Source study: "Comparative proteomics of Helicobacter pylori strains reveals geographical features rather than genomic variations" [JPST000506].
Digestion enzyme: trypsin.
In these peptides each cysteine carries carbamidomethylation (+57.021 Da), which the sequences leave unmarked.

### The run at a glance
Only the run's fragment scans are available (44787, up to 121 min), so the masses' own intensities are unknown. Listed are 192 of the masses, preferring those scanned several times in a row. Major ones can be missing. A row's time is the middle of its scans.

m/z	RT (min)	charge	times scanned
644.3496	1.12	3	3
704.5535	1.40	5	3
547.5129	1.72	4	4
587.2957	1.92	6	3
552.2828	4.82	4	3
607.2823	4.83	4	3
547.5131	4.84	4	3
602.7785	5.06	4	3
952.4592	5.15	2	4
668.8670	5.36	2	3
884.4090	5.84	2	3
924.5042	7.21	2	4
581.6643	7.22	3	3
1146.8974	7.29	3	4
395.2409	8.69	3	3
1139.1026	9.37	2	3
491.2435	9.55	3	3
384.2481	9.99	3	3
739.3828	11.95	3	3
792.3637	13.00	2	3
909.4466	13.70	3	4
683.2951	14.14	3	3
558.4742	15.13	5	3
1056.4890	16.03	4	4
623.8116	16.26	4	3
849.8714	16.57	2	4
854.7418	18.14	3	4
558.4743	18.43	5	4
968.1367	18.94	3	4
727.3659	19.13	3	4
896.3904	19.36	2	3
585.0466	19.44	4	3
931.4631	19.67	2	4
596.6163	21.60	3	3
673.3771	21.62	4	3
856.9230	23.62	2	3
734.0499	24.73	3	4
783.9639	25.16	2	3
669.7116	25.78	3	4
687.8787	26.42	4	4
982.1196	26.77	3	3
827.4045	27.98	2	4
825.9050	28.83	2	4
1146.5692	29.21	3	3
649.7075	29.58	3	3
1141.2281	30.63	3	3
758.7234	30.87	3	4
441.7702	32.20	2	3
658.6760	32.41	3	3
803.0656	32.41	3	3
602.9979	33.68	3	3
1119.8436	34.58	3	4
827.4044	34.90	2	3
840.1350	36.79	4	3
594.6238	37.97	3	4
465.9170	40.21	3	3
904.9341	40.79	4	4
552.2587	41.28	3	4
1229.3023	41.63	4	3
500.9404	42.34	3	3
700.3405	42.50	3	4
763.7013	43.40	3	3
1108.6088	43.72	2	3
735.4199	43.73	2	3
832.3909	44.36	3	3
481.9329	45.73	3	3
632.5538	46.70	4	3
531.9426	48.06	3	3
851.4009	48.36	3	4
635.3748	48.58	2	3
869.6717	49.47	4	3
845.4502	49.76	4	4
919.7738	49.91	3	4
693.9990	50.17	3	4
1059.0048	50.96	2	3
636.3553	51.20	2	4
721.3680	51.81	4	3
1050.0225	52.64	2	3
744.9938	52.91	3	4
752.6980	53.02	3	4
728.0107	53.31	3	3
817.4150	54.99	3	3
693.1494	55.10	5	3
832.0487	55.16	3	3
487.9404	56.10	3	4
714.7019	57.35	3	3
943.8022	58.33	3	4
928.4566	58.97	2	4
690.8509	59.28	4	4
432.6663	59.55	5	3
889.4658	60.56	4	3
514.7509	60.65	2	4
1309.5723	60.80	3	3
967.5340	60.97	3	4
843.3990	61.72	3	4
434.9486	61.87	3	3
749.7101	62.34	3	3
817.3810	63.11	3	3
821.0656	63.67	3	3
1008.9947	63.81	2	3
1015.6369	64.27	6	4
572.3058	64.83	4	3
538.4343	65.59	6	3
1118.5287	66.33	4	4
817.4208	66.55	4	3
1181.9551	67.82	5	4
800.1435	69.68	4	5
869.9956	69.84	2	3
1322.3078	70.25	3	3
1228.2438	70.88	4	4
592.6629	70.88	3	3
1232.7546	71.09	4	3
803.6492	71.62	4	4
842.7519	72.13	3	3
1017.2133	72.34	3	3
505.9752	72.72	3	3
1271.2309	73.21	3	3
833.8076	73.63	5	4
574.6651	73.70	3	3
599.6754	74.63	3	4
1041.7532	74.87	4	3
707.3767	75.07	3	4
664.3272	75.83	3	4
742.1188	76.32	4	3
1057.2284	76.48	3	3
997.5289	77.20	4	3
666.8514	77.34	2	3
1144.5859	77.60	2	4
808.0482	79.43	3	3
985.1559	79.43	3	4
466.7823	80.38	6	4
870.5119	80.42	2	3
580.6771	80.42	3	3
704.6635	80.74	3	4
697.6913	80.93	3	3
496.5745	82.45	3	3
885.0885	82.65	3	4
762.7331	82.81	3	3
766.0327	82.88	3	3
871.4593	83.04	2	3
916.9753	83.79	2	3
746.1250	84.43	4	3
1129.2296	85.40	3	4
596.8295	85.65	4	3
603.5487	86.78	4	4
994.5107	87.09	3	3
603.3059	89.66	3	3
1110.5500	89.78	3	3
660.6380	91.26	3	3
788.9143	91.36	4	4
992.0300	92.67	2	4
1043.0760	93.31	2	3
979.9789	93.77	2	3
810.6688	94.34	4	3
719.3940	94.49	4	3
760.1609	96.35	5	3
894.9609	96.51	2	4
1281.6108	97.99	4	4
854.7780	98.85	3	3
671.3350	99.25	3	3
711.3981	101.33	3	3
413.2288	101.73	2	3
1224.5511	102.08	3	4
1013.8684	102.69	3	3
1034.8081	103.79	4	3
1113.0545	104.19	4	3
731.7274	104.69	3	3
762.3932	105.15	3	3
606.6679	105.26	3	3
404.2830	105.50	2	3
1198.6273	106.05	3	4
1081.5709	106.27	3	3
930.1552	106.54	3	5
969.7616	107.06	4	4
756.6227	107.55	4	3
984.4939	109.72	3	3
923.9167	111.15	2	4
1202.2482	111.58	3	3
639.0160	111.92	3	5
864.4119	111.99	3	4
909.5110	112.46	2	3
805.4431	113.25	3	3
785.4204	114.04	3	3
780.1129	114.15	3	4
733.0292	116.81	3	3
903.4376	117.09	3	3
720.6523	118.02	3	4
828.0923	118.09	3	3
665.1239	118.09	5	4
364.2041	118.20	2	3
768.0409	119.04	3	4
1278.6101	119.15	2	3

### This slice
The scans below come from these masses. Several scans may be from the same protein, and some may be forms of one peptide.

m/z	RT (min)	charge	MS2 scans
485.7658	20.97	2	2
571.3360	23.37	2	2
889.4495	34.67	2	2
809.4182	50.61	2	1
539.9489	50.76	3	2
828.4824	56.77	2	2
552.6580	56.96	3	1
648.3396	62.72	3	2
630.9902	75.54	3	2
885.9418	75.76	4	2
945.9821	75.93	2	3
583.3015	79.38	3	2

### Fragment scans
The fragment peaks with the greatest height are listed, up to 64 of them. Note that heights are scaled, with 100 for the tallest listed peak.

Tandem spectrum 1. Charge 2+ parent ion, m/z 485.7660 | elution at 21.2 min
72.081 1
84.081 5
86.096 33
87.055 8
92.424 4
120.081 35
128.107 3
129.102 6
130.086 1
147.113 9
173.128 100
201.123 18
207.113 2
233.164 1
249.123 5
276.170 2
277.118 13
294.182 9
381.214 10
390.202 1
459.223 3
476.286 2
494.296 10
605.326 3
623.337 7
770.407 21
Fragment assignments: 147.113 (y1); 294.182 (y2); 381.214 (y3); 494.296 (y4); 623.337 (y5); 770.407 (y6); 201.123 (b2); 129.102 (y1-H2O); 130.086 (y1-NH3); 276.170 (y2-H2O); 476.286 (y4-H2O); 605.326 (y5-H2O); 459.223 (b4-H2O); 173.128 (a2); 249.123 (int FE-CO); 277.118 (int FE); 390.202 (int LFE); 84.081 (immonium K-NH3); 86.096 (immonium L/I); 120.081 (immonium F)
Best hit: SLFELSFK 99%
From: mannose-1-phosphate guanylyltransferase (HG562_00220, A0AAE7TRU3)

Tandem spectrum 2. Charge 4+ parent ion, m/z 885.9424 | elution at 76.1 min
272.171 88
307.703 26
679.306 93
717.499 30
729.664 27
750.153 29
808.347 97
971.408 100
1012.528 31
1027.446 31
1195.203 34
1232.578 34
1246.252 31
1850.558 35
Fragment assignments: 272.171 (y2); 679.306 (y5); 808.347 (y6); 971.408 (y7)
Best hit: AFNNLGAHLQAQTPLSHLILDESVYEDYEPR 60%
From: Dihydroorotase family protein (F7218_00815, A0A7K1NYZ5), if the peptide is right

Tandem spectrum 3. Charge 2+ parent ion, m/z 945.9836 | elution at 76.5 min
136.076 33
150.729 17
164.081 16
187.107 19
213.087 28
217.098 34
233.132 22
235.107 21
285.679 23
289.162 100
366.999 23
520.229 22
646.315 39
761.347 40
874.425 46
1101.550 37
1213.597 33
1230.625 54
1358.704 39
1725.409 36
Fragment assignments: 289.162 (y2); 646.315 (y5); 761.347 (y6); 874.425 (y7); 1101.550 (y9); 235.107 (b2); 217.098 (b2-H2O); 187.107 (int SV)
Best hit: FSVSLQQNLLDELDNR 90%
From: Putative nickel-responsive regulator (C2R92_05755, A0A2T6SRB2) (or a close relative)

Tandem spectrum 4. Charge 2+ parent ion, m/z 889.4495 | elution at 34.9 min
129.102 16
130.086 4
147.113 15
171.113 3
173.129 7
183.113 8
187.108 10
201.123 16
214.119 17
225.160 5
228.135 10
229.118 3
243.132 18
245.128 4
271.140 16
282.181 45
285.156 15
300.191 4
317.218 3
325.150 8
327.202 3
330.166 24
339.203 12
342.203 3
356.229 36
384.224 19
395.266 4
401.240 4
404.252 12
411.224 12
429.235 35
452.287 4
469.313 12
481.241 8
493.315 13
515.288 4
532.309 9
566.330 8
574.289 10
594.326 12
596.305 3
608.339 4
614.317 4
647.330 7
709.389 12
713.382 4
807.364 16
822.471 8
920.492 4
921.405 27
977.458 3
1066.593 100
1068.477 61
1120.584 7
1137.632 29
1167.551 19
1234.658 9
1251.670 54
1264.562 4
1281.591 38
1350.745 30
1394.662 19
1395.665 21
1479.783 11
Fragment assignments: 147.113 (y1); 317.218 (y3); 404.252 (y4); 532.309 (y5); 647.330 (y6); 807.364 (y7); 921.405 (y8); 1068.477 (y9); 1167.551 (y10); 1281.591 (y11); 1394.662 (y12); 214.119 (b3); 271.140 (b4); 384.224 (b5); 129.102 (y1-H2O); 130.086 (y1-NH3); 300.191 (y3-NH3); 515.288 (y5-NH3); 1264.562 (y11-NH3); 594.326 (b7-NH3); 356.229 (a5); 327.202 (int LNV); 1395.665 (y12 iso1)
Best hit: GGVGLLNVFNCDQSGIK 99%
From: Dihydroorotase family protein (F7218_00815, A0A7K1NYZ5)

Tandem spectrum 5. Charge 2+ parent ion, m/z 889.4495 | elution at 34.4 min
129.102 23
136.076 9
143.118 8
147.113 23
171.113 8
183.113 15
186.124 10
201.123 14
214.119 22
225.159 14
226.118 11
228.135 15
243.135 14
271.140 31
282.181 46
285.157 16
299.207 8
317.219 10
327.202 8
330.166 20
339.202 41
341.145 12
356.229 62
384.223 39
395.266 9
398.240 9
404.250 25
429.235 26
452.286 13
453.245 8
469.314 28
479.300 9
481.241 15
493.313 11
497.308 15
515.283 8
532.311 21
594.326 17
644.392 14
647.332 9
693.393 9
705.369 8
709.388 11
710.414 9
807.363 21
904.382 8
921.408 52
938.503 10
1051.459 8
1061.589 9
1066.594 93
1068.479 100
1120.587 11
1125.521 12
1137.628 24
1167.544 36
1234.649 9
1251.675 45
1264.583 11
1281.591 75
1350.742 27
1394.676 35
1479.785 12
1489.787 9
The same precursor as scan 4. Recurring here: scan 4's y5, y6, y7, y8, y9, y10, y11 and y12.
Fragment assignments: 147.113 (y1); 317.219 (y3); 404.250 (y4); 532.311 (y5); 647.332 (y6); 807.363 (y7); 921.408 (y8); 1068.479 (y9); 1167.544 (y10); 1281.591 (y11); 1394.676 (y12); 214.119 (b3); 271.140 (b4); 384.223 (b5); 497.308 (b6); 710.414 (b8); 129.102 (y1-H2O); 299.207 (y3-H2O); 515.283 (y5-NH3); 904.382 (y8-NH3); 1051.459 (y9-NH3); 479.300 (b6-H2O); 594.326 (b7-NH3); 693.393 (b8-NH3); 186.124 (a3); 356.229 (a5); 469.314 (a6); 143.118 (int GL-CO); 171.113 (int GL); 228.135 (int LN); 327.202 (int LNV); 398.240 (int GLLN)
Best hit: GGVGLLNVFNCDQSGIK 99%
From: Dihydroorotase family protein (F7218_00815, A0A7K1NYZ5)

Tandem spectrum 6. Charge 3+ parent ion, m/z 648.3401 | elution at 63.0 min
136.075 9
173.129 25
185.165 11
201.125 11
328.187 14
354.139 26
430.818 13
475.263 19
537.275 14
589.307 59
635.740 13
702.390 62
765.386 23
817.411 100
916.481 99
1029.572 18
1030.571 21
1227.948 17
Fragment assignments: 475.263 (y4); 589.307 (y5); 702.390 (y6); 817.411 (y7); 916.481 (y8); 1029.572 (y9); 354.139 (b3-H2O); 765.386 (b7-H2O); 328.187 (int IVD); 1030.571 (y9 iso1)
Best hit: ENQLANLMIVDLNAQTR 90%
From: a variant or close relative of Dihydroorotase family protein (F7218_00815, A0A7K1NYZ5)

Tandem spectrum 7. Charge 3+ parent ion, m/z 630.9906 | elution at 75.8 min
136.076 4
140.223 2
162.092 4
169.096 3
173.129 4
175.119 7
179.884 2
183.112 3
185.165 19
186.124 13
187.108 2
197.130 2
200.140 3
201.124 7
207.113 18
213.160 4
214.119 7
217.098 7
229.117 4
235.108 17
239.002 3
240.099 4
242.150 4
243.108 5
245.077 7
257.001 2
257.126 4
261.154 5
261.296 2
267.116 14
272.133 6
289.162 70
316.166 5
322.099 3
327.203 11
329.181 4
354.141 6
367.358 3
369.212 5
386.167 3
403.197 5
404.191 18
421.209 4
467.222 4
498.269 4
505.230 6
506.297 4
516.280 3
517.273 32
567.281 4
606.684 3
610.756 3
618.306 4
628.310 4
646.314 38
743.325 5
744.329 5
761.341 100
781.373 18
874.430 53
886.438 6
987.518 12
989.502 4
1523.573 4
Same neutral mass as scan 3, in a different charge state. Shared peaks include that scan's b2, y2, y5, y6 and y7.
Fragment assignments: 175.119 (y1); 289.162 (y2); 404.191 (y3); 517.273 (y4); 646.314 (y5); 761.341 (y6); 874.430 (y7); 987.518 (y8); 235.108 (b2); 421.209 (b4); 272.133 (y2-NH3); 628.310 (y5-H2O); 743.325 (y6-H2O); 744.329 (y6-NH3); 217.098 (b2-H2O); 316.166 (b3-H2O); 403.197 (b4-H2O); 516.280 (b5-H2O); 886.438 (b8-H2O); 207.113 (a2); 169.096 (int SV-H2O); 173.129 (int SL-CO); 183.112 (int SL-H2O); 187.108 (int SV); 201.124 (int SL); 229.117 (int LD); 242.150 (int LQ); 243.108 (int QN); 245.077 (int DE); 257.126 (int QQ); 329.181 (int SLQ)
Best hit: FSVSLQQNLLDELDNR 99%
From: Putative nickel-responsive regulator (C2R92_05755, A0A2T6SRB2) (or a close relative)

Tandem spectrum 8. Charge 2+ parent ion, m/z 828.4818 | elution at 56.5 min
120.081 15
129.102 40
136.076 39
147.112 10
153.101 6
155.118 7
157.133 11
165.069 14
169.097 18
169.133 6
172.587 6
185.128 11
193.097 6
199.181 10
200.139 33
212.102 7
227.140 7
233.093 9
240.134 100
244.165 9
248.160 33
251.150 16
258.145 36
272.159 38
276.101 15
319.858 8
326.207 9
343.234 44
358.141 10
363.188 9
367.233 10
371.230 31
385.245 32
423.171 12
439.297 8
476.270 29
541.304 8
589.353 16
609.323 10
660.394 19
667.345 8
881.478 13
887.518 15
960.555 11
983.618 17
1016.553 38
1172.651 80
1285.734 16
Fragment assignments: 147.112 (y1); 248.160 (y2); 363.188 (y3); 476.270 (y4); 589.353 (y5); 660.394 (y6); 887.518 (y8); 1016.553 (y9); 1172.651 (y11); 1285.734 (y12); 258.145 (b3); 371.230 (b4); 129.102 (y1-H2O); 169.097 (b2-H2O); 240.134 (b3-H2O); 343.234 (a4); 157.133 (int AL-CO); 185.128 (int AL); 272.159 (int SAL); 385.245 (int SALL)
Best hit: VSALLGVENLAIIDTK 99%
From: mannose-1-phosphate guanylyltransferase (HG562_00220, A0AAE7TRU3)

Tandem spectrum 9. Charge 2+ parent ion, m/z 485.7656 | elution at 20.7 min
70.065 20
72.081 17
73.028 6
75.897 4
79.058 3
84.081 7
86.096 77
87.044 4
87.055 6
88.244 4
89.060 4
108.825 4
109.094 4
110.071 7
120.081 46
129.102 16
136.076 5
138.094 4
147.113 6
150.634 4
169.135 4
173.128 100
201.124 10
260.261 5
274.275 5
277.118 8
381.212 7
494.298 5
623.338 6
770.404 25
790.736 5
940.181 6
Same precursor as scan 1. Recurring here: that scan's b2, y1, y3, y4, y5 and y6.
Fragment assignments: 147.113 (y1); 381.212 (y3); 494.298 (y4); 623.338 (y5); 770.404 (y6); 201.124 (b2); 129.102 (y1-H2O); 173.128 (a2); 277.118 (int FE); 84.081 (immonium K-NH3); 86.096 (immonium L/I); 120.081 (immonium F)
Best hit: SLFELSFK 99%
From: mannose-1-phosphate guanylyltransferase (HG562_00220, A0AAE7TRU3)

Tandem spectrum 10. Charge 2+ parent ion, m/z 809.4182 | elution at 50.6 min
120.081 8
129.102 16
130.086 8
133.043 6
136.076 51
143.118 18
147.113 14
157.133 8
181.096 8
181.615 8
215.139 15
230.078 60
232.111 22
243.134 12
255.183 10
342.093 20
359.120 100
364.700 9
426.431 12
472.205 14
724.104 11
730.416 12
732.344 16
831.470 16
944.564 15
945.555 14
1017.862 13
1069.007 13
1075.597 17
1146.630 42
Fragment assignments: 147.113 (y1); 831.470 (y7); 944.564 (y8); 1075.597 (y9); 1146.630 (y10); 230.078 (b2); 359.120 (b3); 472.205 (b4); 129.102 (y1-H2O); 130.086 (y1-NH3); 342.093 (b3-NH3); 215.139 (int LT); 243.134 (int EI); 120.081 (immonium F)
Best hit: NDEIAMLTSLHVFK 99%
From: Dihydroorotase family protein (F7218_00815, A0A7K1NYZ5)

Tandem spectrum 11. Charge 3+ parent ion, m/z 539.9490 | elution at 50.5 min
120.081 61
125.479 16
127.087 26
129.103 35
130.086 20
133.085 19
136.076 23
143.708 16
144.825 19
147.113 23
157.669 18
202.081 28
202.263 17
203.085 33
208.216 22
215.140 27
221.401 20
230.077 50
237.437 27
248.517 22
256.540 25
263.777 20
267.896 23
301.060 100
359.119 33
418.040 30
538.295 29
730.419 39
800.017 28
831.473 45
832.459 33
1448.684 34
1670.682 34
The same neutral mass as scan 10, in a different charge state and at about the same time. The peaks in common include scan 10's b2, b3, y1 and y7.
Fragment assignments: 147.113 (y1); 730.419 (y6); 831.473 (y7); 538.295 (y9(2+)); 230.077 (b2); 359.119 (b3); 129.103 (y1-H2O); 130.086 (y1-NH3); 202.081 (a2); 120.081 (immonium F)
Best hit: NDEIAMLTSLHVFK 90%
From: Dihydroorotase family protein (F7218_00815, A0A7K1NYZ5)

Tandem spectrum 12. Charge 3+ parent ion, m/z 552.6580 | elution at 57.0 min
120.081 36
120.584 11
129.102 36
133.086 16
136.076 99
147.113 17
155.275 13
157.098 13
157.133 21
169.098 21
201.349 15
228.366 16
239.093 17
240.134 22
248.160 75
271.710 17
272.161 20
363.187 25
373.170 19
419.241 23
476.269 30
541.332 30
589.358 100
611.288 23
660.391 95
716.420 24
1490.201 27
The same neutral mass as scan 8, in a different charge state and at about the same time. Recurring here: that scan's y1, y2, y3, y4, y5 and y6.
Fragment assignments: 147.113 (y1); 248.160 (y2); 363.187 (y3); 476.269 (y4); 589.358 (y5); 660.391 (y6); 541.332 (b6); 129.102 (y1-H2O); 169.098 (b2-H2O); 240.134 (b3-H2O); 157.098 (int GV); 272.161 (int SAL)
Best hit: VSALLGVENLAIIDTK 90%
From: mannose-1-phosphate guanylyltransferase (HG562_00220, A0AAE7TRU3)

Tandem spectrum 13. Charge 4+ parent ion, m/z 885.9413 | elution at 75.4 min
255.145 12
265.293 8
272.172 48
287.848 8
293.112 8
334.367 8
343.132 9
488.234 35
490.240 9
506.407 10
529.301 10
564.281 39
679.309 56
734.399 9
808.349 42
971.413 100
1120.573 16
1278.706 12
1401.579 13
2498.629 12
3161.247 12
Fragment assignments: 272.172 (y2); 564.281 (y4); 679.309 (y5); 808.349 (y6); 971.413 (y7); 1401.579 (y11); 255.145 (y2-NH3); 293.112 (int YE)
Best hit: AFNNLGAHLQAQTPLSHLILDESVYEDYEPR 60%
From: Dihydroorotase family protein (F7218_00815, A0A7K1NYZ5), if the peptide is right

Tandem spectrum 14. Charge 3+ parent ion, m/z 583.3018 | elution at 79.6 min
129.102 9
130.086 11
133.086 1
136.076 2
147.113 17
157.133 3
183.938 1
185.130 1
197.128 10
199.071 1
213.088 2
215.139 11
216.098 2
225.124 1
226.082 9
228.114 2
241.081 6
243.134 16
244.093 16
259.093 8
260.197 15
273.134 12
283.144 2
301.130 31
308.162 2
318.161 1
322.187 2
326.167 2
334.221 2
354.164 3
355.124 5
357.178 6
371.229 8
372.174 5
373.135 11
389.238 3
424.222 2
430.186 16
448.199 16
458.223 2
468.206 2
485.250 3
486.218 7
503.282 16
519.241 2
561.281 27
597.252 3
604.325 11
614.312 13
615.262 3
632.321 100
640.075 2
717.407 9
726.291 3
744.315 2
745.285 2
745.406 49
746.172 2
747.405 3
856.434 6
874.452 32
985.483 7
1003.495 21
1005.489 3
Fragment assignments: 147.113 (y1); 260.197 (y2); 389.238 (y3); 503.282 (y4); 301.130 (b2); 448.199 (b3); 561.281 (b4); 632.321 (b5); 745.406 (b6); 874.452 (b7); 1003.495 (b8); 129.102 (y1-H2O); 130.086 (y1-NH3); 371.229 (y3-H2O); 430.186 (b3-H2O); 614.312 (b5-H2O); 856.434 (b7-H2O); 985.483 (b8-H2O); 273.134 (a2); 604.325 (a5); 717.407 (a6); 157.133 (int LA-CO); 185.130 (int LA); 215.139 (int LE-CO); 216.098 (int EN-CO); 225.124 (int LE-H2O); 226.082 (int EN-H2O); 241.081 (int EE-H2O); 243.134 (int LE); 244.093 (int EN); 259.093 (int EE); 354.164 (int LEE-H2O); 355.124 (int ENE-H2O); 357.178 (int IEN); 372.174 (int LEE); 373.135 (int ENE); 424.222 (int YFL); 486.218 (int EIEN); 136.076 (immonium Y)
Best hit: HYFLALEEIENEIK 99%
From: a variant or close relative of mannose-1-phosphate guanylyltransferase (HG562_00220, A0AAE7TRU3)

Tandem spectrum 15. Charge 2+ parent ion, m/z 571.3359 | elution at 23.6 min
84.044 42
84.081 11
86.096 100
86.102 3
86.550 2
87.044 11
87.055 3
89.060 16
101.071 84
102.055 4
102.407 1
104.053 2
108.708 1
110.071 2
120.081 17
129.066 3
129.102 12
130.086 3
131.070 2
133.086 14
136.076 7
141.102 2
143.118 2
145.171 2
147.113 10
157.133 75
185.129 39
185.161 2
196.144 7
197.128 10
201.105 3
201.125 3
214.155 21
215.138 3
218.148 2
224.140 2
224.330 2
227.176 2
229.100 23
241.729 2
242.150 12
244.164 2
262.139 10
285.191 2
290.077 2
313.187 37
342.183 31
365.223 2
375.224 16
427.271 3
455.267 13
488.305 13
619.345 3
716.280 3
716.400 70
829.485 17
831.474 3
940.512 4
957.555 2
Fragment assignments: 147.113 (y1); 262.139 (y2); 375.224 (y3); 488.305 (y4); 619.345 (y5); 716.400 (y6); 829.485 (y7); 185.129 (b2); 313.187 (b3); 129.102 (y1-H2O); 130.086 (y1-NH3); 940.512 (y8-NH3); 157.133 (a2); 285.191 (a3); 201.105 (int PM-CO); 214.155 (int LQ-CO); 227.176 (int LL); 229.100 (int PM); 242.150 (int LQ); 342.183 (int IPM); 455.267 (int IPML); 84.044 (immonium Q-NH3); 84.081 (immonium K-NH3); 86.096 (immonium L/I); 101.071 (immonium Q); 104.053 (immonium M)
Best hit: ALQIPMLLDK 99%
From: Dihydroorotase family protein (F7218_00815, A0A7K1NYZ5)

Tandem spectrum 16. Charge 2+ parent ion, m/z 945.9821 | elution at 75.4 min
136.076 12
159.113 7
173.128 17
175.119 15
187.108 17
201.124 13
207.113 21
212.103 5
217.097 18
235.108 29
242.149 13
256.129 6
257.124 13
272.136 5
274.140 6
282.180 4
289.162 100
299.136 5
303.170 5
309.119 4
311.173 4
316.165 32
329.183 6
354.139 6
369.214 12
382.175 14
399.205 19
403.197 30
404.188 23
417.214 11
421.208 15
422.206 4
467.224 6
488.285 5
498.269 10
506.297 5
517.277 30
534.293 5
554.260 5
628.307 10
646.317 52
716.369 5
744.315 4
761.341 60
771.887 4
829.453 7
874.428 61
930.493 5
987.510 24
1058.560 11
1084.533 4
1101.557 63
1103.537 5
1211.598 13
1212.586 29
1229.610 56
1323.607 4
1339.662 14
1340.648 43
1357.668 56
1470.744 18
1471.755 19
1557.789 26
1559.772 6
Same neutral mass as scan 7, at another charge and at about the same time. The peaks in common include that scan's y1, y2, y3, y4, y5, y6, y7 and y8.
Fragment assignments: 175.119 (y1); 289.162 (y2); 404.188 (y3); 517.277 (y4); 646.317 (y5); 761.341 (y6); 874.428 (y7); 987.510 (y8); 1101.557 (y9); 1229.610 (y10); 1357.668 (y11); 1470.744 (y12); 1557.789 (y13); 235.108 (b2); 421.208 (b4); 534.293 (b5); 272.136 (y2-NH3); 628.307 (y5-H2O); 744.315 (y6-NH3); 1084.533 (y9-NH3); 1211.598 (y10-H2O); 1212.586 (y10-NH3); 1339.662 (y11-H2O); 1340.648 (y11-NH3); 217.097 (b2-H2O); 316.165 (b3-H2O); 403.197 (b4-H2O); 207.113 (a2); 506.297 (a5); 159.113 (int SV-CO); 173.128 (int SL-CO); 187.108 (int SV); 201.124 (int SL); 242.149 (int LQ); 256.129 (int SVS-H2O); 257.124 (int QQ); 274.140 (int SVS); 311.173 (int SLQ-H2O); 329.183 (int SLQ); 1471.755 (y12 iso1)
Best hit: FSVSLQQNLLDELDNR 99%
From: Putative nickel-responsive regulator (C2R92_05755, A0A2T6SRB2) (or a close relative)

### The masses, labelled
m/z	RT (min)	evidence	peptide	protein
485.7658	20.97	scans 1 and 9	SLFELSFK	mannose-1-phosphate guanylyltransferase (A0AAE7TRU3)
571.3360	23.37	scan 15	ALQIPMLLDK	Dihydroorotase family protein (A0A7K1NYZ5)
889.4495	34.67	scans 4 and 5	GGVGLLNVFNCDQSGIK	Dihydroorotase family protein (A0A7K1NYZ5)
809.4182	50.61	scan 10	NDEIAMLTSLHVFK	Dihydroorotase family protein (A0A7K1NYZ5)
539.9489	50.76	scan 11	NDEIAMLTSLHVFK	Dihydroorotase family protein (A0A7K1NYZ5)
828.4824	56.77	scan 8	VSALLGVENLAIIDTK	mannose-1-phosphate guanylyltransferase (A0AAE7TRU3)
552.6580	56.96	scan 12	VSALLGVENLAIIDTK	mannose-1-phosphate guanylyltransferase (A0AAE7TRU3)
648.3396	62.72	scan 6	ENQLANLMIVDLNAQTR	a variant or close relative of Dihydroorotase family protein (A0A7K1NYZ5)
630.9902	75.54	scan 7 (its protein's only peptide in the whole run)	FSVSLQQNLLDELDNR	Putative nickel-responsive regulator (A0A2T6SRB2) (or a close relative) (rests on one peptide)
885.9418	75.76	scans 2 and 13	AFNNLGAHLQAQTPLSHLILDESVYEDYEPR (uncertain)	Dihydroorotase family protein (A0A7K1NYZ5), if the peptide is right
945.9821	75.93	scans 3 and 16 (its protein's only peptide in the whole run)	FSVSLQQNLLDELDNR	Putative nickel-responsive regulator (A0A2T6SRB2) (or a close relative) (rests on one peptide)
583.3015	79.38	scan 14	HYFLALEEIENEIK	a variant or close relative of mannose-1-phosphate guanylyltransferase (A0AAE7TRU3)

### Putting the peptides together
- Scans 1, 8, 9, 12 and 14: 3 peptides of mannose-1-phosphate guanylyltransferase (HG562_00220, A0AAE7TRU3) or of its close relatives.
- Scans 4, 5, 6, 10, 11 and 15: 4 peptides of Dihydroorotase family protein (F7218_00815, A0A7K1NYZ5) or of its close relatives. Scans 2 and 13 may belong here too.